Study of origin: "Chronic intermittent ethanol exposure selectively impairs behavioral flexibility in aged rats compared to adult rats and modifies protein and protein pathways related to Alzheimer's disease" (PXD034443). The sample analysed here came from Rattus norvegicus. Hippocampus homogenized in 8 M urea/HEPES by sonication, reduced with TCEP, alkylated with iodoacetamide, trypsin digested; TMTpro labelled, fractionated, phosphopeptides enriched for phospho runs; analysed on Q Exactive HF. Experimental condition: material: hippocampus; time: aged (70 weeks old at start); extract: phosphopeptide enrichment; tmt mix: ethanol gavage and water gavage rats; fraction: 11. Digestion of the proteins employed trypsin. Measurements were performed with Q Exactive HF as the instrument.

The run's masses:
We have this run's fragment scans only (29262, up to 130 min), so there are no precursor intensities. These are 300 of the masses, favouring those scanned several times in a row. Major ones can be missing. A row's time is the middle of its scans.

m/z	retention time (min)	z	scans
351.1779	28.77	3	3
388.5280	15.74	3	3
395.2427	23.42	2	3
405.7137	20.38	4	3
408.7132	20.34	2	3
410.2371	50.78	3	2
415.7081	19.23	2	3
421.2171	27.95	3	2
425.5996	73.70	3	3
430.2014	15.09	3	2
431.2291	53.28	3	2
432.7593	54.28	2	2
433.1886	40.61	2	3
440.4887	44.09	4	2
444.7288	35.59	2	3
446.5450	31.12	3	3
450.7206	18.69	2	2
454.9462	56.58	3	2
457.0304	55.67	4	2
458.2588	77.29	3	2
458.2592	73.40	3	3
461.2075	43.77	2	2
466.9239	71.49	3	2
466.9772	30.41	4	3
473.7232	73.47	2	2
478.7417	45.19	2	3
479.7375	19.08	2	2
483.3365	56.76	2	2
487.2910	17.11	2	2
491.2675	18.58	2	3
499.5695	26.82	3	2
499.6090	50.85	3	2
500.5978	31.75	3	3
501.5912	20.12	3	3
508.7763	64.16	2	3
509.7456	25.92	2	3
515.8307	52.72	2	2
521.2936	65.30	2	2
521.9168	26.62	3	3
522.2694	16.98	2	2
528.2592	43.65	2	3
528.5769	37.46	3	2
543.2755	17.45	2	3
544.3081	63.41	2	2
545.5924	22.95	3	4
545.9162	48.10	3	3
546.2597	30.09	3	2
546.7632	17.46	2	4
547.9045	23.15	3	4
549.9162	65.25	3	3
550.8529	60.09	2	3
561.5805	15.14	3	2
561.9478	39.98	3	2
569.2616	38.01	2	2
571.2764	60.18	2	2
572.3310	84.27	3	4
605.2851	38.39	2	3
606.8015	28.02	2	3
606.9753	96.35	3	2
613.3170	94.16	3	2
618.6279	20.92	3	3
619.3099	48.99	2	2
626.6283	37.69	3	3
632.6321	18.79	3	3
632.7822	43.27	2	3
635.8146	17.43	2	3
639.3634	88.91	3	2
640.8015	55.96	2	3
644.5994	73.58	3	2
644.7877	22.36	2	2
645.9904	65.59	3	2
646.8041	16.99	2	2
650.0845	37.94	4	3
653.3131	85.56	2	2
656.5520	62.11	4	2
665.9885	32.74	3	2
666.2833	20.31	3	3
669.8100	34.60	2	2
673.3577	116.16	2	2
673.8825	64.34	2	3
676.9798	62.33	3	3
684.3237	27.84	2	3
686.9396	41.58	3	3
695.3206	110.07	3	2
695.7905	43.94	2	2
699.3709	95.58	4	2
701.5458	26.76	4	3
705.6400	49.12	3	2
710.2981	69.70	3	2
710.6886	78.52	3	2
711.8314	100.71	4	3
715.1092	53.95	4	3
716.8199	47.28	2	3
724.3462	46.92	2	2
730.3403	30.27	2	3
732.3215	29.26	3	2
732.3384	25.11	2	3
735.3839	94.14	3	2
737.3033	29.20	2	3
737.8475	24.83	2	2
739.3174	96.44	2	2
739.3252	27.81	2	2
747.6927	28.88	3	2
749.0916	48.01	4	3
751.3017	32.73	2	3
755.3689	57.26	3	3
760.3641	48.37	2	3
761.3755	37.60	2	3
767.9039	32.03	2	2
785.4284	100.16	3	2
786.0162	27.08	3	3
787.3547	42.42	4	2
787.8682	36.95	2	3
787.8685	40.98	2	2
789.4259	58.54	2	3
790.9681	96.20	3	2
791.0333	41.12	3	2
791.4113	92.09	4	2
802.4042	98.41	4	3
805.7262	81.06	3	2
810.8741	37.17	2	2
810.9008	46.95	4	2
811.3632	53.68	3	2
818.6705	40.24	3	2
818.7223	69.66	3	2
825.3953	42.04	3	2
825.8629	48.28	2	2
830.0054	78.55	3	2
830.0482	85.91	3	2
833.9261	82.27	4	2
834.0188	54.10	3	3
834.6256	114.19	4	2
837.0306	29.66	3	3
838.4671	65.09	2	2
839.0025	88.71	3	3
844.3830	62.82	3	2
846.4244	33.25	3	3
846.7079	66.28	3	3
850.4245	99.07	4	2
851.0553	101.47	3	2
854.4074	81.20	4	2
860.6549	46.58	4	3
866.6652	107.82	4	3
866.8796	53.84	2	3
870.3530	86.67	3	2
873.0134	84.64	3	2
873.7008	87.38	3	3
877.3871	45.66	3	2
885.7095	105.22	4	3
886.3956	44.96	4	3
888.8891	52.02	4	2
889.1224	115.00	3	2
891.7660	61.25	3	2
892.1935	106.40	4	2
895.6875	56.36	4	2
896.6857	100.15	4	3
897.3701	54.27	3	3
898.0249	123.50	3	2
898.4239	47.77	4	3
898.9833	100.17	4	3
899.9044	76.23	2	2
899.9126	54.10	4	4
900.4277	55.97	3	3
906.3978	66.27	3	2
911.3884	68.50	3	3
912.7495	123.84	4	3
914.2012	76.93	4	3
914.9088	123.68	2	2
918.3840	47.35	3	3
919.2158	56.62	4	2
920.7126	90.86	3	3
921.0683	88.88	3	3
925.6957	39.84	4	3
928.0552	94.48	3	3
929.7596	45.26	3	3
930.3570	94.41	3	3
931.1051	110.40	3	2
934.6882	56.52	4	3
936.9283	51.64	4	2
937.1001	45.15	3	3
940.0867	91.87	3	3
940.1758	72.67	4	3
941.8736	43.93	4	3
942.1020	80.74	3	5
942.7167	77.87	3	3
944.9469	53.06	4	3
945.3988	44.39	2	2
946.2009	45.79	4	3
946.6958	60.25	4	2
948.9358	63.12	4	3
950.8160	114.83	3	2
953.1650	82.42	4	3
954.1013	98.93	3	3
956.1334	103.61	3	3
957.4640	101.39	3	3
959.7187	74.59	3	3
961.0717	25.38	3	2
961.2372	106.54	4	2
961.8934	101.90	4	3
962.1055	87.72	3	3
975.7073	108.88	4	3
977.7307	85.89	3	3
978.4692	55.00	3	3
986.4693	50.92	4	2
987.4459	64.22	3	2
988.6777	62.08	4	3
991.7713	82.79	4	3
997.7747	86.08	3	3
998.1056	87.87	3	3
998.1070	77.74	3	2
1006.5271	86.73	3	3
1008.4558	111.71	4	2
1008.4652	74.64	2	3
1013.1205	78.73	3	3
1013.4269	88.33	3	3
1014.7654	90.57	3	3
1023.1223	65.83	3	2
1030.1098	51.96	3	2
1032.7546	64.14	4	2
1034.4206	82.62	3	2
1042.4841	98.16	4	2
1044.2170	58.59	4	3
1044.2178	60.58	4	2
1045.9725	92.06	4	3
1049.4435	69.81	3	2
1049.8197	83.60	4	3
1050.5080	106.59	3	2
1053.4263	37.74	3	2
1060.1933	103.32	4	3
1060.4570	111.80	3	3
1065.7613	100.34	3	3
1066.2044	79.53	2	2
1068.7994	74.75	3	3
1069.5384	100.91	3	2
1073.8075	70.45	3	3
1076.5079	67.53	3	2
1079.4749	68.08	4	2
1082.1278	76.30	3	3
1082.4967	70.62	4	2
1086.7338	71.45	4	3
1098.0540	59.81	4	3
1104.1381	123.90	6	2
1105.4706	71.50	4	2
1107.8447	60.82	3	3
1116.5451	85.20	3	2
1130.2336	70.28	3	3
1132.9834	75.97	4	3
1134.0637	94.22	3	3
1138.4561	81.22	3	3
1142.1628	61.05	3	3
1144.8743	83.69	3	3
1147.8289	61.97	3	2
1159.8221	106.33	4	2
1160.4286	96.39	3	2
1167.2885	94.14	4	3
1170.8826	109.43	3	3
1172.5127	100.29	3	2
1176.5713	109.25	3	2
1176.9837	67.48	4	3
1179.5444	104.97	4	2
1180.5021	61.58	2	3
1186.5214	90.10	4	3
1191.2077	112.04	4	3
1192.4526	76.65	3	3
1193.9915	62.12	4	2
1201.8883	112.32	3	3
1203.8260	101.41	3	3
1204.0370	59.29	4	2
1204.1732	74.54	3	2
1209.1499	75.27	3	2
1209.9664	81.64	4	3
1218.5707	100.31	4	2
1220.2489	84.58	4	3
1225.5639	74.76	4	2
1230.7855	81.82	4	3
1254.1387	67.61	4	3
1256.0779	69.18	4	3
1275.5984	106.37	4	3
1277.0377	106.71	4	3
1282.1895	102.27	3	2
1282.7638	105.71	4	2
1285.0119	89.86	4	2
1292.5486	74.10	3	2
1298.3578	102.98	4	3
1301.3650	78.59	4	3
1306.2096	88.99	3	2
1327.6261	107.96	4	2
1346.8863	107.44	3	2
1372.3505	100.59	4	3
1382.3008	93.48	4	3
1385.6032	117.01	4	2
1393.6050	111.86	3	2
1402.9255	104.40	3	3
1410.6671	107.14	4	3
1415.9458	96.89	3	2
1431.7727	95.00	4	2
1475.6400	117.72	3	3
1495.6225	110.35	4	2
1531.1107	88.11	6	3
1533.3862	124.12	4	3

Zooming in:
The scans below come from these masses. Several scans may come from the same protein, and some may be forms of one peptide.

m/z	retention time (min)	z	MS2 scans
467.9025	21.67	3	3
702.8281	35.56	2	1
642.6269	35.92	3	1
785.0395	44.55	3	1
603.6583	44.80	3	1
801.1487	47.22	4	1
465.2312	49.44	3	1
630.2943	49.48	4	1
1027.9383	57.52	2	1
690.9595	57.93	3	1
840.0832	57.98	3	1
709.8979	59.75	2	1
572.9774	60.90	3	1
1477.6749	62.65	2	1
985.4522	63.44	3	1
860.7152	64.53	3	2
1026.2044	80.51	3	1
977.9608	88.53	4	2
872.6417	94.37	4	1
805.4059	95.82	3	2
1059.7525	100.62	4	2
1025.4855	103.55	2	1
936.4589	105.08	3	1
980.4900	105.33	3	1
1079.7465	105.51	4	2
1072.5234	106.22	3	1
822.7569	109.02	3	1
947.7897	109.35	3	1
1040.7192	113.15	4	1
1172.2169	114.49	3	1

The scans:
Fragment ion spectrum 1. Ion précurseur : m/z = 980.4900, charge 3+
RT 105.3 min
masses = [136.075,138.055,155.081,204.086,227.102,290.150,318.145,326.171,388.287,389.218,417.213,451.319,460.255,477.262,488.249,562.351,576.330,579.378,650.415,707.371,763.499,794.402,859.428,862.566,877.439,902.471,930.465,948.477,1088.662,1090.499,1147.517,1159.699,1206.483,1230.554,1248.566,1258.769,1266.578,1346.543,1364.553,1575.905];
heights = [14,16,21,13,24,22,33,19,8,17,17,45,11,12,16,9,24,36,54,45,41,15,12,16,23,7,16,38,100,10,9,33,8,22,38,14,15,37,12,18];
Proposed peptide: (+304.21)-GDVMST(+79.97)AC(+57.02)GTPGYVAPEVLAQK(+304.21) (confidence 0.95)
Protein: calcium/calmodulin-dependent protein kinase (Camk1d, A6JLY7)
Fragment matches: 136.08: immonium Y; 155.08: int PG; 227.10: int PE; 318.15: int VMS; 326.17: int PEV; 417.21: int PGYV; 451.32: y1+; 477.26: b2+; 488.25: int PGYVA; 562.35: y2-NH3+; 576.33: b3+; 579.38: y2+; 650.42: y3+; 707.37: b4+; 763.50: y4+; 794.40: b5+; 862.57: y5+; 877.44: b6-H3PO4+; 948.48: b7-H3PO4+; 1088.66: y7+; 1159.70: y8+; 1206.48: b8+; 1258.77: y9+; 1266.58: b10-H3PO4+; 1346.54: b10-H2O+; 1364.55: b10+; 1575.91: y12+

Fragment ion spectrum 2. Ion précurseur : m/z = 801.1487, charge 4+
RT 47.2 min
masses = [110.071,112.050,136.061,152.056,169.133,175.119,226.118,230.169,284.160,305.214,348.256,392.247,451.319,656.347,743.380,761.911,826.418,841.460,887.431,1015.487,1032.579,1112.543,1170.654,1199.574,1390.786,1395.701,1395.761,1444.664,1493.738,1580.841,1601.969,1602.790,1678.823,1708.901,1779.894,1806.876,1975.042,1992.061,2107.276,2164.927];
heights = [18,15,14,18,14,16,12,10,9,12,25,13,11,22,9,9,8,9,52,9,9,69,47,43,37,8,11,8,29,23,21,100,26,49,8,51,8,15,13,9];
Proposed peptide: (+304.21)-SPSQQRLS(+79.97)PQGQQPVSPQSGSPQQQR (confidence 0.50) / (+304.21)-SPS(+79.97)QQRLSPQGQQPVSPQSGSPQQQR (confidence 0.45)
These differ only in where the modification sits.
Protein: Synapsin-3 (Syn3, O70441)
Fragment matches for the leading candidate: 175.12: y1+; 226.12: int PQ; 284.16: int PVS; 305.21: intact tag; 392.25: b1+; 656.35: y5+; 743.38: y6+; 826.42: y15++; 887.43: y8+; 1015.49: y9+; 1112.54: y10+; 1170.65: b8-H3PO4+; 1199.57: y11+; 1395.70: y13+; 1395.76: b10-H3PO4+; 1493.74: b10+; 1580.84: b12-H3PO4+; 1678.82: b12+; 1708.90: b13-H3PO4+; 1806.88: b13+; 1992.06: b16-H3PO4+

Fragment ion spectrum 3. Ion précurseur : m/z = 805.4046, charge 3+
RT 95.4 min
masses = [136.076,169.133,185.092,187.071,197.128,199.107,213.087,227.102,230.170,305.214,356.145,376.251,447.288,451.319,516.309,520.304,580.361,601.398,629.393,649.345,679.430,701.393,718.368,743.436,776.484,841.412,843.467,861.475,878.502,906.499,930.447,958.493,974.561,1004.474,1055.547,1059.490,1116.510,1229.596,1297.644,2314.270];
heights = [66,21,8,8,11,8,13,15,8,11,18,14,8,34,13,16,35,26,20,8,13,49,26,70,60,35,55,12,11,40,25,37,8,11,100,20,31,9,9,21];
Proposed peptide: (+304.21)-AAS(+79.97)LNYLNQPN(+0.98)AAPLQTSR (confidence 0.90)
Protein: Kinesin light chain 4 (Klc4, Q5PQM2)
Fragment matches: 136.08: immonium Y; 185.09: int PN(+0.98)-CO; 187.07: int N(+0.98)A; 213.09: int PN(+0.98); 305.21: intact tag; 376.25: b1+; 447.29: b2+; 516.31: b3-H3PO4+; 629.39: b4-H3PO4+; 701.39: y6+; 743.44: b5-H3PO4+; 841.41: b5+; 843.47: y8+; 906.50: b6-H3PO4+; 958.49: y9+; 1004.47: b6+; 1055.55: y10+; 1297.64: y12+

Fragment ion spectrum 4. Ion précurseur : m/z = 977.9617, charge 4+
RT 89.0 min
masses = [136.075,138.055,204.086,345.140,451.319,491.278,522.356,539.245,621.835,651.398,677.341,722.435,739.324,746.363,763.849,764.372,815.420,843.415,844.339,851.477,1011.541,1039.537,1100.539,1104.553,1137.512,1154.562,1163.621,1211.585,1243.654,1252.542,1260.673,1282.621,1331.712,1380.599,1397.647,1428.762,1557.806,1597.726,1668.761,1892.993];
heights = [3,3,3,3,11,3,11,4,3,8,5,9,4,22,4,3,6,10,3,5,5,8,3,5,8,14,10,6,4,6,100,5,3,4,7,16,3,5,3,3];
Proposed peptide: none found

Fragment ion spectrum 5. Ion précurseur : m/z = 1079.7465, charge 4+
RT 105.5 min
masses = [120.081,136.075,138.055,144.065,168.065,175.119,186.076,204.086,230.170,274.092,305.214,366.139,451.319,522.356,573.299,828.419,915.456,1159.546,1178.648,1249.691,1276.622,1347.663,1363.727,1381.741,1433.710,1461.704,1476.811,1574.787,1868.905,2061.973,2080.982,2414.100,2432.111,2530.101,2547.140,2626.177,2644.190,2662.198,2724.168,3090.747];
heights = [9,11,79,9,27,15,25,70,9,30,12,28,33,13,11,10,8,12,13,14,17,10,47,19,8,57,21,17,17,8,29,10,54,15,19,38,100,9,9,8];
Proposed peptide: (+304.21)-RLS(+79.97)DSSFVANLPN(+0.98)GYMPDLQRPES(+79.97)SSSSPASPATER (confidence 0.70)
Protein: Synapsin-3 (Syn3, O70441), if the peptide is right
Fragment matches: 120.08: immonium F; 136.08: immonium Y; 175.12: y1+; 305.21: intact tag; 573.30: y5+; 828.42: y8+; 915.46: y9+; 1159.55: b7-H2O+; 1178.65: b8-H3PO4+; 1249.69: b9-H3PO4+; 1276.62: b8+; 1347.66: b9+; 1363.73: b10-H3PO4+; 1433.71: a10+; 1461.70: b10+; 1476.81: b11-H3PO4+; 1574.79: b11+; 1868.91: y18-H3PO4+; 2080.98: y20-H3PO4+; 2432.11: y23-H3PO4+; 2530.10: y23+; 2547.14: y24-H3PO4+; 2644.19: y25-H3PO4+; 2724.17: y25-H2O+

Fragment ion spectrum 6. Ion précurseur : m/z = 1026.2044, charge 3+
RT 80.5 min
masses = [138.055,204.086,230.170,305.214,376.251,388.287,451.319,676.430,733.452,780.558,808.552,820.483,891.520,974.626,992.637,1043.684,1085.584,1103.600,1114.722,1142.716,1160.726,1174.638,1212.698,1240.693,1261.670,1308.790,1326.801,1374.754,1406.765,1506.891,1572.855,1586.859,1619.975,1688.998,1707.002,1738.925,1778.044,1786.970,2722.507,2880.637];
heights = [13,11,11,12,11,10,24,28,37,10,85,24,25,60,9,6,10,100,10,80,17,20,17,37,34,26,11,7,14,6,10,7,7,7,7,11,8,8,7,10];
Proposed peptide: (+304.21)-AK(+304.21)PS(+79.97)PAPS(+79.97)PTISAPDASGPQK(+304.21) (confidence 0.90) / (+304.21)-AK(+304.21)PS(+79.97)PAPSPT(+79.97)ISAPDASGPQK(+304.21) (confidence 0.05)
These differ only in where the modification sits.
Protein: Peroxisomal biogenesis factor 19 (Pex19, Q9QYU1)
Fragment matches for the leading candidate: 305.21: intact tag; 376.25: b1+; 451.32: y1+; 676.43: y3+; 733.45: y4+; 780.56: a2+; 808.55: b2+; 820.48: y5+; 891.52: y6+; 974.63: b4-H3PO4+; 1085.58: y8-H2O+; 1103.60: y8+; 1142.72: b6-H3PO4+; 1174.64: y9+; 1212.70: a6+; 1240.69: b6+; 1261.67: y10+; 1374.75: y11+; 1406.77: b8-H3PO4+; 1572.86: y13+; 1738.93: y15-H3PO4+

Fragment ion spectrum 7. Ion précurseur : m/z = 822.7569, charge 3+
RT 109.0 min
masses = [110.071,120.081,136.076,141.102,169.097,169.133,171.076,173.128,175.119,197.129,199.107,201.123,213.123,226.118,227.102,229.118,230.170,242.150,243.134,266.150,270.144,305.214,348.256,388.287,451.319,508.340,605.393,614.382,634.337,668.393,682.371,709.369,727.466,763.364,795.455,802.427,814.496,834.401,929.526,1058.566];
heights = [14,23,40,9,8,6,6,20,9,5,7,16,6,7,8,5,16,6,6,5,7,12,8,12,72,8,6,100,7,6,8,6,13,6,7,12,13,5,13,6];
Proposed peptide: unassigned

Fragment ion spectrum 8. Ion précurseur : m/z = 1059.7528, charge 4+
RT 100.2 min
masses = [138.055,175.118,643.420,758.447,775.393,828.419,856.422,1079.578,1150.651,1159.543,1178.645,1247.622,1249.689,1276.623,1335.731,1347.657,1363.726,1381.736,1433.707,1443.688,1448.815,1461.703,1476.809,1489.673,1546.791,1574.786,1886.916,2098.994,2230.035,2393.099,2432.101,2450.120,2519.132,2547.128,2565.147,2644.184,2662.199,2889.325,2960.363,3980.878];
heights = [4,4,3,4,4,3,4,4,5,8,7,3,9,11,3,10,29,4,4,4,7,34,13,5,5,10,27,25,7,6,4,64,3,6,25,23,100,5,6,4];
Proposed peptide: (+304.21)-RLS(+79.97)DSSFVANLPN(+0.98)GYMPDLQRPESSSSSPASPATER (confidence 0.85)
Protein: Synapsin-3 (Syn3, O70441)
Fragment matches: 175.12: y1+; 643.42: b3-H3PO4+; 758.45: b4-H3PO4+; 828.42: y8+; 856.42: b4+; 1079.58: b7-H3PO4+; 1159.54: b7-H2O+; 1178.65: b8-H3PO4+; 1249.69: b9-H3PO4+; 1276.62: b8+; 1347.66: b9+; 1363.73: b10-H3PO4+; 1433.71: a10+; 1443.69: b10-H2O+; 1461.70: b10+; 1476.81: b11-H3PO4+; 1489.67: y15+; 1546.79: a11+; 1574.79: b11+; 1886.92: y18+; 2098.99: y20+; 2230.04: y21+; 2393.10: y22+; 2432.10: y23-H2O+; 2450.12: y23+; 2547.13: y24-H2O+; 2565.15: y24+; 2644.18: y25-H2O+; 2662.20: y25+; 2889.33: y27+; 2960.36: y28+

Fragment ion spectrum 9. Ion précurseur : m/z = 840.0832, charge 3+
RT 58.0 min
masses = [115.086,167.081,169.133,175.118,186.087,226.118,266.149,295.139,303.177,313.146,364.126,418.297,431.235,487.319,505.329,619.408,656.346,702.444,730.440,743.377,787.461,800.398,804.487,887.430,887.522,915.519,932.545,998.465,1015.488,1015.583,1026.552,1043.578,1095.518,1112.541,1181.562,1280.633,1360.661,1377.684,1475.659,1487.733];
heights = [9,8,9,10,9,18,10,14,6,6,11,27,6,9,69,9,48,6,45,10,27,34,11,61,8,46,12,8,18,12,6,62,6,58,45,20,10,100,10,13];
Proposed peptide: (+304.21)-LSPQGQQPVS(+79.97)PQSGSPQQQR (confidence 0.99)
Protein: Synapsin-3 (Syn3, O70441)
Fragment matches: 175.12: y1+; 186.09: int QG; 226.12: int PQ; 303.18: y2+; 364.13: int PVS(+79.97); 418.30: b1+; 431.24: y3+; 487.32: b2-H2O+; 505.33: b2+; 656.35: y5+; 702.44: a4+; 730.44: b4+; 743.38: y6+; 787.46: b5+; 800.40: y7+; 887.43: y8+; 887.52: a6+; 915.52: b6+; 998.47: y9-NH3+; 1015.49: y9+; 1015.58: a7+; 1026.55: b7-NH3+; 1043.58: b7+; 1095.52: y10-NH3+; 1112.54: y10+; 1181.56: y11-H3PO4+; 1280.63: y12-H3PO4+; 1377.68: y13-H3PO4+; 1475.66: y13+

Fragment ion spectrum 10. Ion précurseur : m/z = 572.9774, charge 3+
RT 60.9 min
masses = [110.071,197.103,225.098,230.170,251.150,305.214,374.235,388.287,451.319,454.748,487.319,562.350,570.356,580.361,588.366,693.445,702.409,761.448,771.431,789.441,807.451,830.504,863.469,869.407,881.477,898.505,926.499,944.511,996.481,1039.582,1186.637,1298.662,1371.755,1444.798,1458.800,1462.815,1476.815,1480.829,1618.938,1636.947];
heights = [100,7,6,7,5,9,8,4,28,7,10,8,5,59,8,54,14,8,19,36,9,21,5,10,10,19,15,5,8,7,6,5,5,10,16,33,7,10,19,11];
Proposed peptide: (+304.21)-S(+79.97)LTNSHLEK(+304.21) (confidence 0.90) / (+304.21)-SLT(+79.97)NSHLEK(+304.21) (confidence 0.05)
These differ only in where the modification sits.
Protein: Sodium-coupled neutral amino acid symporter 1 (Slc38a1, Q9JM15)
Fragment matches for the leading candidate: 110.07: immonium H; 197.10: int SH-CO; 225.10: int SH; 251.15: int HL; 305.21: intact tag; 451.32: y1+; 487.32: b2-H3PO4+; 562.35: y2-H2O+; 580.36: y2+; 588.37: b3-H3PO4+; 693.45: y3+; 702.41: b4-H3PO4+; 789.44: b5-H3PO4+; 830.50: y4+; 869.41: b5-H2O+; 926.50: b6-H3PO4+; 1039.58: b7-H3PO4+

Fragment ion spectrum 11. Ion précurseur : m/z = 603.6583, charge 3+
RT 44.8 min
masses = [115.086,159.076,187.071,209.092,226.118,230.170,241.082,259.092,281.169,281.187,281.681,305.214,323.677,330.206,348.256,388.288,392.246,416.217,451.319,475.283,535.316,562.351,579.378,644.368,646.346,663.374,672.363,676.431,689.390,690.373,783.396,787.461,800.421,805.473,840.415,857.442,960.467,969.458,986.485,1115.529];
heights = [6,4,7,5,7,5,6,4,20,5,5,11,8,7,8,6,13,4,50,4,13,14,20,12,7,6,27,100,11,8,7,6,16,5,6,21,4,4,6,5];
Proposed peptide: (+304.21)-STS(-18.01)QQGEEPQK(+304.21) (confidence 0.65) / (+304.21)-ST(-18.01)SQQGEEPQK(+304.21) (confidence 0.25)
These differ only in where the modification sits.
Protein: Synapsin-3 (Syn3, O70441)
Fragment matches for the leading candidate: 159.08: int GE-CO; 187.07: int GE; 226.12: int PQ; 241.08: int EE-H2O; 259.09: int EE; 281.68: y2-NH3++; 305.21: intact tag; 330.21: y3-NH3++; 392.25: b1+; 451.32: y1+; 475.28: b2-H2O+; 562.35: y2-NH3+; 579.38: y2+; 672.36: b4-H2O+; 676.43: y3+; 690.37: b4+; 787.46: y4-H2O+; 800.42: b5-H2O+; 805.47: y4+; 857.44: b6-H2O+; 986.49: b7-H2O+; 1115.53: b8-H2O+

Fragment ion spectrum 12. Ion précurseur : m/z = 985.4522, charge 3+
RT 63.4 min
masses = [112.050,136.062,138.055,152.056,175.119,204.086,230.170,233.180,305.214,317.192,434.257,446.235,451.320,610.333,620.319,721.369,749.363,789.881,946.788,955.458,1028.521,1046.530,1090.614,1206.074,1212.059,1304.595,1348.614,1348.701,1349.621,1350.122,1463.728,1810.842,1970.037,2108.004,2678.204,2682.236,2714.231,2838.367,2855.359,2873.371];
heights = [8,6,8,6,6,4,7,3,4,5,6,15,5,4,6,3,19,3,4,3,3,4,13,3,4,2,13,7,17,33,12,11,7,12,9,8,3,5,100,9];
Proposed peptide: (+304.21)-EGEEPTVYS(+79.97)DDEEPK(+304.21)DEAAR (confidence 0.99)
Protein: Membrane-associated progesterone receptor component 1 (Pgrmc1, P70580)
Fragment matches: 175.12: y1+; 305.21: intact tag; 317.19: y3+; 434.26: b1+; 446.24: y4+; 610.33: y8++; 620.32: b3+; 721.37: a4+; 749.36: b4+; 789.88: y11++; 955.46: y14-H3PO4++; 1028.52: b7-H2O+; 1046.53: b7+; 1090.61: y7+; 1206.07: b16-H3PO4++; 1212.06: y19-H3PO4++; 1348.70: y9+; 1463.73: y10+; 1810.84: y13-H3PO4+; 2108.00: y16-H3PO4+; 2682.24: b19-H3PO4+

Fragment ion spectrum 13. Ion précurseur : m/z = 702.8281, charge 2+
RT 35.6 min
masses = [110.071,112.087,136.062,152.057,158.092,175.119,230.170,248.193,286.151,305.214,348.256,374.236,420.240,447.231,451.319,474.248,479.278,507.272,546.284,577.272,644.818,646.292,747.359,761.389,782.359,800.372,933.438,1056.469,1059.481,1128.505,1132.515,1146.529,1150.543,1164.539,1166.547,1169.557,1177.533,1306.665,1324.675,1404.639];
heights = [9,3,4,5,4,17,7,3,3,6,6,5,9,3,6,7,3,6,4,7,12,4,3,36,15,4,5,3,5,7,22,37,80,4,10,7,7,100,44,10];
Proposed peptide: (+304.21)-S(+79.97)GDGGSLGSGAR (confidence 0.90)
Protein: Protein CDV3 homolog (Cdv3, Q5XIM5)
Fragment matches: 112.09: immonium R-NH3; 158.09: y1-NH3+; 175.12: y1+; 286.15: y3-NH3+; 305.21: intact tag; 447.23: y5+; 546.28: b3-H3PO4+; 747.36: b6-H3PO4+; 761.39: y9+; 933.44: y11+; 1404.64: precursor+

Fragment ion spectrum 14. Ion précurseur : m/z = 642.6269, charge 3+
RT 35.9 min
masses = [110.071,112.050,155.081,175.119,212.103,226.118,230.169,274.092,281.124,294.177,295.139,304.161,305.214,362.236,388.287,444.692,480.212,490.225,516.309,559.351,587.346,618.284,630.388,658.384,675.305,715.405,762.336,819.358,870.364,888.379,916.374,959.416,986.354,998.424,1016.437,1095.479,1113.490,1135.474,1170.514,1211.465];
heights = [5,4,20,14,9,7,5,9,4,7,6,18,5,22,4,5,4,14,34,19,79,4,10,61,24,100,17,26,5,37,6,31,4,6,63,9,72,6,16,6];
Proposed peptide: (+304.21)-GPGAAGPGAS(+79.97)GSGQGEER (confidence 0.99)
Protein: Alpha-2A adrenergic receptor (Adra2a, P22909)
Fragment matches: 155.08: int PG; 175.12: y1+; 212.10: int GPG; 226.12: int PGA; 304.16: y2+; 305.21: intact tag; 362.24: b1+; 444.69: y9-H3PO4++; 480.21: y10-H3PO4++; 490.23: y4+; 516.31: b3+; 559.35: a4+; 587.35: b4+; 618.28: y5+; 630.39: a5+; 658.38: b5+; 675.31: y6+; 715.41: b6+; 762.34: y7+; 819.36: y8+; 888.38: y9-H3PO4+; 959.42: y10-H3PO4+; 986.35: y9+; 1016.44: y11-H3PO4+; 1113.49: y12-H3PO4+; 1170.51: y13-H3PO4+; 1211.47: y12+

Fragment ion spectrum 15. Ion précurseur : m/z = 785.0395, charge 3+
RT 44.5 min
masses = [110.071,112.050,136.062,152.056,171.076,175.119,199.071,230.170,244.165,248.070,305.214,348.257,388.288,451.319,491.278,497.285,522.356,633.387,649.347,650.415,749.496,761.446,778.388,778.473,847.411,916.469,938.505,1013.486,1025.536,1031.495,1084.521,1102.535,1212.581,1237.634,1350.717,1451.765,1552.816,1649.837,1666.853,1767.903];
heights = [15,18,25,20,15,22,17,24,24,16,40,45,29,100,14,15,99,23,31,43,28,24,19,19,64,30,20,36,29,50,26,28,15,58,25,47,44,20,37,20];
Proposed peptide: (+304.21)-GEGTES(+79.97)PSAQSC(+57.02)QQAK(+304.21) (confidence 0.95)
Protein: FERM, ARHGEF and pleckstrin domain-containing protein 1 (Farp1, F1LYQ8)
Fragment matches: 248.07: int SC(+57.02); 305.21: intact tag; 451.32: y1+; 491.28: b2+; 522.36: y2+; 633.39: y3-NH3+; 649.35: b4+; 650.42: y3+; 761.45: y4-NH3+; 778.39: b5+; 778.47: y4+; 847.41: b6-H3PO4+; 938.51: y5+; 1025.54: y6+; 1031.50: b8-H3PO4+; 1102.54: b9-H3PO4+

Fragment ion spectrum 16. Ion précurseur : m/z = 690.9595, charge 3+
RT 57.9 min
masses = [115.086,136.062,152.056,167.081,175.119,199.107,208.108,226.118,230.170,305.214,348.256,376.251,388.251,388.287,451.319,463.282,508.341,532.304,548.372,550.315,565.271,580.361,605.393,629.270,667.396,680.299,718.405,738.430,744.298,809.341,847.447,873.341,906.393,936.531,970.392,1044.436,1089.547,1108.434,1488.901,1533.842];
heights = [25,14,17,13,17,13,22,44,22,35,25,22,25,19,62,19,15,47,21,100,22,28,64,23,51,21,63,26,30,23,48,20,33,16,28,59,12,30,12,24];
Proposed peptide: (+304.21)-ASSPAESS(+79.97)PEDSGYM(+15.99)R (confidence 0.85) / (+304.21)-ASSPAES(+79.97)SPEDSGYM(+15.99)R (confidence 0.10)
These differ only in where the modification sits.
Protein: Insulin receptor substrate 2 (Irs2, F1MAL5)
Fragment matches for the leading candidate: 175.12: y1+; 305.21: intact tag; 348.26: a1+; 376.25: b1+; 463.28: b2+; 532.30: b3-H2O+; 550.32: b3+; 565.27: y5-CH4SO+; 629.27: y5+; 680.30: y6-CH4SO+; 718.41: b5+; 744.30: y6+; 809.34: y7-CH4SO+; 847.45: b6+; 873.34: y7+; 906.39: y8-CH4SO+; 970.39: y8+

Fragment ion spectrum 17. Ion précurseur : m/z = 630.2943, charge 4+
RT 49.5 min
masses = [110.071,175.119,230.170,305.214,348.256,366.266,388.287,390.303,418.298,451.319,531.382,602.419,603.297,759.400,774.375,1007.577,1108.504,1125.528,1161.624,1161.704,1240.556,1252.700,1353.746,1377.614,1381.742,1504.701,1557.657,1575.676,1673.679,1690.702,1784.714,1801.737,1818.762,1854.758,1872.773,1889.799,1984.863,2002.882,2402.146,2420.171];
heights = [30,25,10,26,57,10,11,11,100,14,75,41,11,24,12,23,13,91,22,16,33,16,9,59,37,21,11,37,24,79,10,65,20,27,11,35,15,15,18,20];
Proposed peptide: (+304.21)-LLAQDS(+79.97)EHDHNDRNWQR (confidence 0.99)
Protein: Voltage-dependent L-type calcium channel subunit beta-3 (Cacnb3, P54287)
Fragment matches: 110.07: immonium H; 175.12: y1+; 305.21: intact tag; 390.30: a1+; 418.30: b1+; 531.38: b2+; 602.42: b3+; 603.30: y4+; 759.40: y5+; 1108.50: b15++; 1125.53: y8+; 1240.56: y9+; 1377.61: y10+; 1575.68: y12-H3PO4+; 1690.70: y13-H3PO4+; 1818.76: y14-H3PO4+; 1889.80: y15-H3PO4+; 2002.88: y16-H3PO4+

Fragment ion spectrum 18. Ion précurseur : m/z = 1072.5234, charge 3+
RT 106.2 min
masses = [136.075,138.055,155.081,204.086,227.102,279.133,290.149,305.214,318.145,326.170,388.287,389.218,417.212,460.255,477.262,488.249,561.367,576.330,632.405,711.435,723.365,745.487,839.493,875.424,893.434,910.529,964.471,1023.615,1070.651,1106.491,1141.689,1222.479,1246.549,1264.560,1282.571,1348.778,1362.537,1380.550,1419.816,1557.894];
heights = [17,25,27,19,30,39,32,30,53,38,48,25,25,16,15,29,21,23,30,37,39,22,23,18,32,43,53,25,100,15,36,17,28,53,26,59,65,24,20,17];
Proposed peptide: (+304.21)-GDVM(+15.99)S(+79.97)TAC(+57.02)GTPGYVAPEVLAQK(+304.21)PY (confidence 0.65) / (+304.21)-GDVM(+15.99)ST(+79.97)AC(+57.02)GTPGYVAPEVLAQK(+304.21)PY (confidence 0.35)
These differ only in where the modification sits.
Protein: calcium/calmodulin-dependent protein kinase (Camk1d, A6JLY7)
Fragment matches for the leading candidate: 136.08: immonium Y; 155.08: int PG; 227.10: int PE; 279.13: y2+; 305.21: intact tag; 318.15: int PGY; 326.17: int PEV; 417.21: int PGYV; 477.26: b2+; 488.25: int PGYVA; 561.37: int QK(+304.21); 576.33: b3+; 632.41: int AQK(+304.21); 711.44: y3+; 723.37: b4+; 745.49: int LAQK(+304.21); 839.49: y4+; 893.43: b6-H3PO4+; 910.53: y5+; 964.47: b7-H3PO4+; 1023.62: y6+; 1222.48: b8+; 1282.57: b10-H3PO4+; 1348.78: y9+; 1362.54: b10-H2O+; 1380.55: b10+; 1419.82: y10+

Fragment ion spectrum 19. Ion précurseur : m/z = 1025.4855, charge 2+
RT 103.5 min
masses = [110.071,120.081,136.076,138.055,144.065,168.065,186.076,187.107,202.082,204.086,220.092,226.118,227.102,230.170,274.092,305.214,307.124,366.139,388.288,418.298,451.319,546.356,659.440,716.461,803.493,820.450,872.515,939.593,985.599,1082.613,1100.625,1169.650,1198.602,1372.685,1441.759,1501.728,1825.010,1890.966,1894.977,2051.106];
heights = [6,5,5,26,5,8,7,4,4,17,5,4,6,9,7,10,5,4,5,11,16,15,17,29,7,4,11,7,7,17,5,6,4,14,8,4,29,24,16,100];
Proposed peptide: (+304.21)-LQLGSS(+79.97)LDSSNASVSSN (confidence 0.95)
Protein: calcium/calmodulin-dependent protein kinase (Camk1d, A6JLY7)
Fragment matches: 202.08: y2-H2O+; 220.09: y2+; 305.21: intact tag; 307.12: y3+; 418.30: b1+; 546.36: b2+; 659.44: b3+; 716.46: b4+; 803.49: b5+; 872.52: b6-H3PO4+; 985.60: b7-H3PO4+; 1100.63: b8-H3PO4+; 1198.60: b8+

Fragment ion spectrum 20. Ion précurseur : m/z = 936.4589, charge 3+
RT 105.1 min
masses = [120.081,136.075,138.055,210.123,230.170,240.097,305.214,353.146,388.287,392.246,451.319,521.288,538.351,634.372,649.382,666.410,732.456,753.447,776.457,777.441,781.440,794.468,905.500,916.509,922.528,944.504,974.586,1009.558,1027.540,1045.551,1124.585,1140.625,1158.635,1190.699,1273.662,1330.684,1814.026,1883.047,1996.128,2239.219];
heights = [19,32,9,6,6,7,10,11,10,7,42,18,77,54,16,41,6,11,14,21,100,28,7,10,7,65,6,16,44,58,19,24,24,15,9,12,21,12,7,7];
Proposed peptide: (+304.21)-SELFYTLN(+0.98)GS(+79.97)SVDSQQQSK(+304.21) (confidence 0.90)
Protein: Ubiquitin carboxyl-terminal hydrolase CYLD (Cyld, Q66H62)
Fragment matches: 120.08: immonium F; 136.08: immonium Y; 305.21: intact tag; 392.25: b1+; 451.32: y1+; 521.29: b2+; 538.35: y2+; 634.37: b3+; 649.38: y3-NH3+; 666.41: y3+; 753.45: a4+; 776.46: y4-H2O+; 777.44: y4-NH3+; 781.44: b4+; 794.47: y4+; 905.50: y5-NH3+; 916.51: a5+; 922.53: y5+; 944.50: b5+; 1009.56: y6+; 1027.54: b6-H2O+; 1045.55: b6+; 1124.59: y7+; 1140.63: b7-H2O+; 1158.64: b7+; 1273.66: b8+; 1330.68: b9+

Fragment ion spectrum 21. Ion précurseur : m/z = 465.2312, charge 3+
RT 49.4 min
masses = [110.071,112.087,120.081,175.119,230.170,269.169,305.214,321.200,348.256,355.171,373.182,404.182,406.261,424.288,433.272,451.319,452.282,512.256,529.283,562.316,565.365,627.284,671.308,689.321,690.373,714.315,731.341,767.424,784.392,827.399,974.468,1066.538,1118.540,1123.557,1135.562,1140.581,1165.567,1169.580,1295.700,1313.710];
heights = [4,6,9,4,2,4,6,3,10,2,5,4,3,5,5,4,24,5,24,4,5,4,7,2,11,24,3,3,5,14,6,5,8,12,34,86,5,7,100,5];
Proposed peptide: (+304.21)-FISDRES(+79.97)R (confidence 0.99)
Protein: Sodium-coupled neutral amino acid symporter 1 (Slc38a1, Q9JM15)
Fragment matches: 112.09: immonium R-NH3; 120.08: immonium F; 175.12: y1+; 305.21: intact tag; 373.18: y3-H3PO4+; 424.29: a1+; 452.28: b1+; 529.28: y4-H3PO4+; 565.37: b2+; 731.34: y6-H3PO4+; 767.42: b4+

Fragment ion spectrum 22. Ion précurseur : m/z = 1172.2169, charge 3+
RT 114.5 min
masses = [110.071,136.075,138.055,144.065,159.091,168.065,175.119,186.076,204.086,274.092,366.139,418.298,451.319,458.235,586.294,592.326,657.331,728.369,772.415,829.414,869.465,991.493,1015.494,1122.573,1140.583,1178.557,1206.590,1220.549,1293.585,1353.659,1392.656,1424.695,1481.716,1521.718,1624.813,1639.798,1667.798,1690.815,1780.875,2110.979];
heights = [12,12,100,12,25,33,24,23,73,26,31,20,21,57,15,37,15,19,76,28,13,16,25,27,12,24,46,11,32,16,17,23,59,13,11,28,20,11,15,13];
Proposed peptide: (+304.21)-RSDAEEVDFAGWLC(+57.02)STIGLNQPS(+79.97)TPTHAA (confidence 0.20) / (+304.21)-RSDAEEVDFAGWLC(+57.02)STIGLNQPST(+79.97)PTHAA (confidence 0.20) / (+304.21)-RSDAEEVDFAGWLC(+57.02)STIGLNQPSTPT(+79.97)HAA (confidence 0.15)
These differ only in where the modification sits.
Protein: Dual specificity mitogen-activated protein kinase kinase 1 (Map2k1, Q01986), if the peptide is right
Fragment matches for the leading candidate: 110.07: immonium H; 159.09: immonium W; 1206.59: b8+; 1353.66: b9+; 1424.70: b10+; 1481.72: b11+; 1639.80: a12+; 1667.80: b12+; 1780.88: b13+; 2110.98: b16-H2O+

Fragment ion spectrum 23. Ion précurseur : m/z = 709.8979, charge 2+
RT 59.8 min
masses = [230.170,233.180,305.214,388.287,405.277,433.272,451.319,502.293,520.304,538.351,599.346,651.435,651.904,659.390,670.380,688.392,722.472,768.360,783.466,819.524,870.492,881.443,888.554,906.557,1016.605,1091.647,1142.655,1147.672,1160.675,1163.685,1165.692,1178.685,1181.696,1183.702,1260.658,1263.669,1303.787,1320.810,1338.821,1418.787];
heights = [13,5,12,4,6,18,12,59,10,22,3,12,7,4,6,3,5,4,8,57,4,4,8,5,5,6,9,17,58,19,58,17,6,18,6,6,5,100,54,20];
Proposed peptide: (+304.21)-QS(+79.97)PALSK(+304.21) (confidence 0.99)
Protein: FERM, ARHGEF and pleckstrin domain-containing protein 1 (Farp1, F1LYQ8)
Fragment matches: 305.21: intact tag; 405.28: a1+; 433.27: b1+; 451.32: y1+; 502.29: b2-H3PO4+; 538.35: y2+; 599.35: b3-H3PO4+; 651.44: y3+; 670.38: b4-H3PO4+; 722.47: y4+; 768.36: b4+; 783.47: b5-H3PO4+; 819.52: y5+; 870.49: b6-H3PO4+; 881.44: b5+; 1418.79: precursor+

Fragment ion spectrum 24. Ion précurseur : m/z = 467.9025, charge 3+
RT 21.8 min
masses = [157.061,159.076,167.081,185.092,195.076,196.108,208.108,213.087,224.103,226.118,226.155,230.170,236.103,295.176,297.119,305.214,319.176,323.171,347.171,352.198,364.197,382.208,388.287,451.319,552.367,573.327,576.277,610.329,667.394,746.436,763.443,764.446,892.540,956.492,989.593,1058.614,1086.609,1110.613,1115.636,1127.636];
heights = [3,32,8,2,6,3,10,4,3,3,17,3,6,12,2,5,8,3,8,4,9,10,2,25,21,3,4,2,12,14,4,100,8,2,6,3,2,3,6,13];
Proposed peptide: none found

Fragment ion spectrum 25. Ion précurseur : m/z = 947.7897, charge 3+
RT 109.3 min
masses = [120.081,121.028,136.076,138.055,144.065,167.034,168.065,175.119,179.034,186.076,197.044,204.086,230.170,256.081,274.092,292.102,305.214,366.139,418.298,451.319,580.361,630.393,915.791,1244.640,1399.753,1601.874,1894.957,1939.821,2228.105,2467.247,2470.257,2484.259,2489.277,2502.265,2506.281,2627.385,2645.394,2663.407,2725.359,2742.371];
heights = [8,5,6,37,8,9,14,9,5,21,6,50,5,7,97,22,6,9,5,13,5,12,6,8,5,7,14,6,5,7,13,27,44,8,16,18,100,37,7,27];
Proposed peptide: (+304.21)-LANS(+79.97)TASVSRGS(+79.97)MQELDTLAGLR (confidence 0.15) / (+304.21)-LANS(+79.97)TASVS(+79.97)RGSMQELDTLAGLR (confidence 0.10) / (+304.21)-LANS(+79.97)TAS(+79.97)VSRGSMQELDTLAGLR (confidence 0.10) / (+304.21)-LANS(+79.97)T(+79.97)ASVSRGSMQELDTLAGLR (confidence 0.05)
These differ only in where the modification sits.
Protein: A-type voltage-gated potassium channel KCND1 (Kcnd1, D3ZYK3), if the peptide is right
Fragment matches for the leading candidate: 175.12: y1+; 305.21: intact tag; 418.30: b1+; 630.39: y6+

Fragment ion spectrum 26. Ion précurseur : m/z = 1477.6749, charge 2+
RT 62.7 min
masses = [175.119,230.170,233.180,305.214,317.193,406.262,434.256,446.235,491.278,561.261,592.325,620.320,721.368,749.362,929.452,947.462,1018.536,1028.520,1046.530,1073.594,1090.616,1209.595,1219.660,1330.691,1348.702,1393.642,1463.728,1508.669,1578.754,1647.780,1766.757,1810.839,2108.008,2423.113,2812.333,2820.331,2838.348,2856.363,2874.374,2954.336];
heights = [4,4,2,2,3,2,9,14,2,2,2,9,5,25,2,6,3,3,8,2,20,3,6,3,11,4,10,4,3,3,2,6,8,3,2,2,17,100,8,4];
Same neutral mass as scan 12, at another charge. The peaks in common include scan 12's b4+, b7+, y1+, y3+, y4+, y7+, y9+ and y10+.
Proposed peptide: (+304.21)-EGEEPTVYS(+79.97)DDEEPK(+304.21)DEAAR (confidence 0.99)
Protein: Membrane-associated progesterone receptor component 1 (Pgrmc1, P70580)
Fragment matches: 175.12: y1+; 305.21: intact tag; 317.19: y3+; 406.26: a1+; 434.26: b1+; 446.24: y4+; 491.28: b2+; 561.26: y5+; 592.33: a3+; 620.32: b3+; 721.37: a4+; 749.36: b4+; 929.45: b6-H2O+; 947.46: b6+; 1018.54: a7+; 1028.52: b7-H2O+; 1046.53: b7+; 1073.59: y7-NH3+; 1090.62: y7+; 1209.60: b8+; 1219.66: y8+; 1330.69: y9-H2O+; 1348.70: y9+; 1393.64: b10-H3PO4+; 1463.73: y10+; 1508.67: b11-H3PO4+; 1578.75: y11+; 1647.78: y12-H3PO4+; 1766.76: b13-H3PO4+; 1810.84: y13-H3PO4+; 2108.01: y16-H3PO4+; 2423.11: y19-H3PO4+; 2954.34: precursor+

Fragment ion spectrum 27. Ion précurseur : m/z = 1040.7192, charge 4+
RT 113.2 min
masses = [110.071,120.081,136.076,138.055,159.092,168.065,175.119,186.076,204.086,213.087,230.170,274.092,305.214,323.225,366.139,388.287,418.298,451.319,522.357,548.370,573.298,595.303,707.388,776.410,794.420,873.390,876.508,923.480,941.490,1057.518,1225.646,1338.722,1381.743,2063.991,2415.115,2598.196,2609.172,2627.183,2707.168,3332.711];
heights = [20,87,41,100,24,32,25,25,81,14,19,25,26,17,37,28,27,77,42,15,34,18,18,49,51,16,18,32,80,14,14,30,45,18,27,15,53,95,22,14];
Proposed peptide: unassigned

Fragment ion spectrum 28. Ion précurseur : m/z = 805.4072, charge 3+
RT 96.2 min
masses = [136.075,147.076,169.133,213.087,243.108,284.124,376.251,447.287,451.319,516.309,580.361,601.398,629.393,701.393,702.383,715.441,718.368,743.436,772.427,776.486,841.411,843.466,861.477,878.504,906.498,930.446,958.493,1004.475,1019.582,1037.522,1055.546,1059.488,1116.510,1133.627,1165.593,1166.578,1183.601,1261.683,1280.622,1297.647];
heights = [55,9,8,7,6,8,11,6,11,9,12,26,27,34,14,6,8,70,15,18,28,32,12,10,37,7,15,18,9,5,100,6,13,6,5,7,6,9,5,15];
Proposed peptide: (+304.21)-AAS(+79.97)LNYLNQPNAAPLQTSR via the M+1 peak (confidence 0.90)
Protein: Kinesin light chain 4 (Klc4, Q5PQM2)
Fragment matches: 136.08: immonium Y; 243.11: int NQ; 376.25: b1+; 447.29: b2+; 516.31: b3-H3PO4+; 629.39: b4-H3PO4+; 701.39: y6+; 743.44: b5-H3PO4+; 772.43: y7+; 841.41: b5+; 843.47: y8+; 906.50: b6-H3PO4+; 1004.48: b6+; 1019.58: b7-H3PO4+; 1133.63: b8-H3PO4+; 1165.59: y11-NH3+; 1261.68: b9-H3PO4+

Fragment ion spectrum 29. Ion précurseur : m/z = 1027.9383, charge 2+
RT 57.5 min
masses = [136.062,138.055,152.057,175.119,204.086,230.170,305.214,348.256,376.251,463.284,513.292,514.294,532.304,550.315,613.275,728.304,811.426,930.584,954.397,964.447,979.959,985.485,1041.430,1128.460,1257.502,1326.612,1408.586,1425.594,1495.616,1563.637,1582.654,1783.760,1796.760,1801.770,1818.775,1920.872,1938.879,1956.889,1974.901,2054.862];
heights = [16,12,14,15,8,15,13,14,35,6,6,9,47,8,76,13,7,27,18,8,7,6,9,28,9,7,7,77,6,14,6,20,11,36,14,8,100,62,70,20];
Against scan 16, this peptide measures about 15.99 Da lighter. The peaks in common include that scan's b1+, b2+ and y1+. Shifted by that mass: scan 16's y5+ to 613.28, y6+ to 728.30, y8+ to 954.40.
Proposed peptide: (+304.21)-ASS(+79.97)PAESSPEDSGYMR (confidence 0.99)
Protein: Insulin receptor substrate 2 (Irs2, F1MAL5)
Fragment matches: 175.12: y1+; 305.21: intact tag; 348.26: a1+; 376.25: b1+; 463.28: b2+; 532.30: b3-H3PO4+; 613.28: y5+; 728.30: y6+; 954.40: y8+; 1041.43: y9+; 1128.46: y10+; 1257.50: y11+; 1425.59: y13+; 2054.86: precursor+

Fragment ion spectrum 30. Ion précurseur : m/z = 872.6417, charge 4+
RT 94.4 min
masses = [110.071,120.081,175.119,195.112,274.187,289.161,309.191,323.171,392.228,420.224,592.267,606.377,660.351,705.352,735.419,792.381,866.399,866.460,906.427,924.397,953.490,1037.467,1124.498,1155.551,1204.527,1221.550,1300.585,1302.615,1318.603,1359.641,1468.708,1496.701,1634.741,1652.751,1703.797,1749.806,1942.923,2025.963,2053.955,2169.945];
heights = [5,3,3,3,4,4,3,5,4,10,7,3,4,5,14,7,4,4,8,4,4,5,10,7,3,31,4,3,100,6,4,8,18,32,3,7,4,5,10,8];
Proposed peptide: (+304.21)-SLTEMSSDFGHSS(+79.97)PPPQPPSMNSLSSENR (confidence 0.75) / (+304.21)-SLTEMSSDFGHS(+79.97)SPPPQPPSMNSLSSENR (confidence 0.25)
These differ only in where the modification sits.
Protein: Ubiquitin carboxyl-terminal hydrolase CYLD (Cyld, Q66H62)
Fragment matches for the leading candidate: 110.07: immonium H; 120.08: immonium F; 175.12: y1+; 195.11: int PP; 289.16: y2+; 323.17: int PPQ; 420.22: int PPPQ; 592.27: y5+; 606.38: b3+; 705.35: y6+; 735.42: b4+; 792.38: y7+; 866.46: b5+; 906.43: y8+; 924.40: b14++; 953.49: b6+; 1037.47: y9+; 1124.50: y10+; 1155.55: b8+; 1204.53: y11-NH3+; 1221.55: y11+; 1300.59: y12-H2O+; 1302.62: b9+; 1318.60: y12+; 1359.64: b10+; 1468.71: a11+; 1496.70: b11+; 1652.75: b13-H3PO4+; 1749.81: b14-H3PO4+; 2169.95: b17+

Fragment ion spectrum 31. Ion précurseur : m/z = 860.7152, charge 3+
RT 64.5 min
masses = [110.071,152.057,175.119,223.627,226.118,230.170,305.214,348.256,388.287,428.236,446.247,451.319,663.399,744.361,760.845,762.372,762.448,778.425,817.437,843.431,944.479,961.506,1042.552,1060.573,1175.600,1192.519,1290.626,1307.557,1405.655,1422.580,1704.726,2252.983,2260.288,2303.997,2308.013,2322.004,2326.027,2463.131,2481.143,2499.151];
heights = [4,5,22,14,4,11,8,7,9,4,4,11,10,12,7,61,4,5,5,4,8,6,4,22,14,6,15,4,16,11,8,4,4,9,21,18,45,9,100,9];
Proposed peptide: no reliable match

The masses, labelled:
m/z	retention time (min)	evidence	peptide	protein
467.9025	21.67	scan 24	unlabelled	-
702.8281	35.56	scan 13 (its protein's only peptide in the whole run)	(+304.21)-S(+79.97)GDGGSLGSGAR	Cdv3 (rests on one peptide)
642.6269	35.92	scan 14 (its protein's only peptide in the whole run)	(+304.21)-GPGAAGPGAS(+79.97)GSGQGEER	Adra2a (rests on one peptide)
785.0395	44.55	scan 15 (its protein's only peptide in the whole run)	(+304.21)-GEGTES(+79.97)PSAQSC(+57.02)QQAK(+304.21)	Farp1 (rests on one peptide)
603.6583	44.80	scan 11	(+304.21)-STS(-18.01)QQGEEPQK(+304.21) (site uncertain)	Syn3
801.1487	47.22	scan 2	(+304.21)-SPSQQRLS(+79.97)PQGQQPVSPQSGSPQQQR (site uncertain)	Syn3
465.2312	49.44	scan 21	(+304.21)-FISDRES(+79.97)R	Slc38a1
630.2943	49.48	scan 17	(+304.21)-LLAQDS(+79.97)EHDHNDRNWQR	Cacnb3
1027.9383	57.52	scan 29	(+304.21)-ASS(+79.97)PAESSPEDSGYMR	Irs2
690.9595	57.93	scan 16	(+304.21)-ASSPAESS(+79.97)PEDSGYM(+15.99)R (site uncertain)	Irs2
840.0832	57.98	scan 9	(+304.21)-LSPQGQQPVS(+79.97)PQSGSPQQQR	Syn3
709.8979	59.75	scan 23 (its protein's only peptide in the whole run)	(+304.21)-QS(+79.97)PALSK(+304.21)	Farp1 (rests on one peptide)
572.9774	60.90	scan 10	(+304.21)-S(+79.97)LTNSHLEK(+304.21) (site uncertain)	Slc38a1
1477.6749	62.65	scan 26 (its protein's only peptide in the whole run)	(+304.21)-EGEEPTVYS(+79.97)DDEEPK(+304.21)DEAAR	Pgrmc1 (rests on one peptide)
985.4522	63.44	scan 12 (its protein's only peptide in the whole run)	(+304.21)-EGEEPTVYS(+79.97)DDEEPK(+304.21)DEAAR	Pgrmc1 (rests on one peptide)
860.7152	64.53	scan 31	unlabelled	-
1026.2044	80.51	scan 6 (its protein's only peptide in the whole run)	(+304.21)-AK(+304.21)PS(+79.97)PAPS(+79.97)PTISAPDASGPQK(+304.21) (site uncertain)	Pex19 (rests on one peptide)
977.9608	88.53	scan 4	unlabelled	-
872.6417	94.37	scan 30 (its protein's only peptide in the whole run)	(+304.21)-SLTEMSSDFGHSS(+79.97)PPPQPPSMNSLSSENR (site uncertain)	Cyld (rests on one peptide)
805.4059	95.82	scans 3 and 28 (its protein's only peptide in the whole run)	(+304.21)-AAS(+79.97)LNYLNQPN(+0.98)AAPLQTSR	Klc4 (rests on one peptide)
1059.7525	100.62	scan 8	(+304.21)-RLS(+79.97)DSSFVANLPN(+0.98)GYMPDLQRPESSSSSPASPATER	Syn3
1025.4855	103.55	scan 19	(+304.21)-LQLGSS(+79.97)LDSSNASVSSN	Camk1d
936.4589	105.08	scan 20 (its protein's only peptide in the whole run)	(+304.21)-SELFYTLN(+0.98)GS(+79.97)SVDSQQQSK(+304.21)	Cyld (rests on one peptide)
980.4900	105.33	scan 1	(+304.21)-GDVMST(+79.97)AC(+57.02)GTPGYVAPEVLAQK(+304.21)	Camk1d
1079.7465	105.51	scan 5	(+304.21)-RLS(+79.97)DSSFVANLPN(+0.98)GYMPDLQRPES(+79.97)SSSSPASPATER (uncertain)	Syn3, if the peptide is right
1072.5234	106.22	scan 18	(+304.21)-GDVM(+15.99)S(+79.97)TAC(+57.02)GTPGYVAPEVLAQK(+304.21)PY (site uncertain)	Camk1d
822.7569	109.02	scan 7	unlabelled	-
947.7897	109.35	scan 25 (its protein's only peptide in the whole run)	(+304.21)-LANS(+79.97)TASVSRGS(+79.97)MQELDTLAGLR (only a guess)	Kcnd1, if the peptide is right (rests on one peptide)
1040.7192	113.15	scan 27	unlabelled	-
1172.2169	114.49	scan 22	(+304.21)-RSDAEEVDFAGWLC(+57.02)STIGLNQPS(+79.97)TPTHAA (only a guess)	Map2k1, if the peptide is right

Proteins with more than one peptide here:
- Scans 1, 18 and 19: 3 peptides of calcium/calmodulin-dependent protein kinase (Camk1d, A6JLY7). These scans cover residues 175-198 and 322-338 of its 385 residues.
- Scans 2, 8, 9 and 11: 4 peptides of Synapsin-3 (Syn3, O70441). These scans cover residues 7-42, 454-479 and 517-527 of its 579 residues. Scan 5 may belong here too.
- Scans 10 and 21: 2 peptides of Sodium-coupled neutral amino acid symporter 1 (Slc38a1, Q9JM15). These scans cover residues 43-50 and 52-60 of its 485 residues.
- Scans 15 and 23: 2 peptides of FERM, ARHGEF and pleckstrin domain-containing protein 1 (Farp1, F1LYQ8). These scans cover residues 398-413 and 426-432 of its 1049 residues.
- Scans 20 and 30: 2 peptides of Ubiquitin carboxyl-terminal hydrolase CYLD (Cyld, Q66H62). These scans cover residues 349-367 and 384-412 of its 953 residues.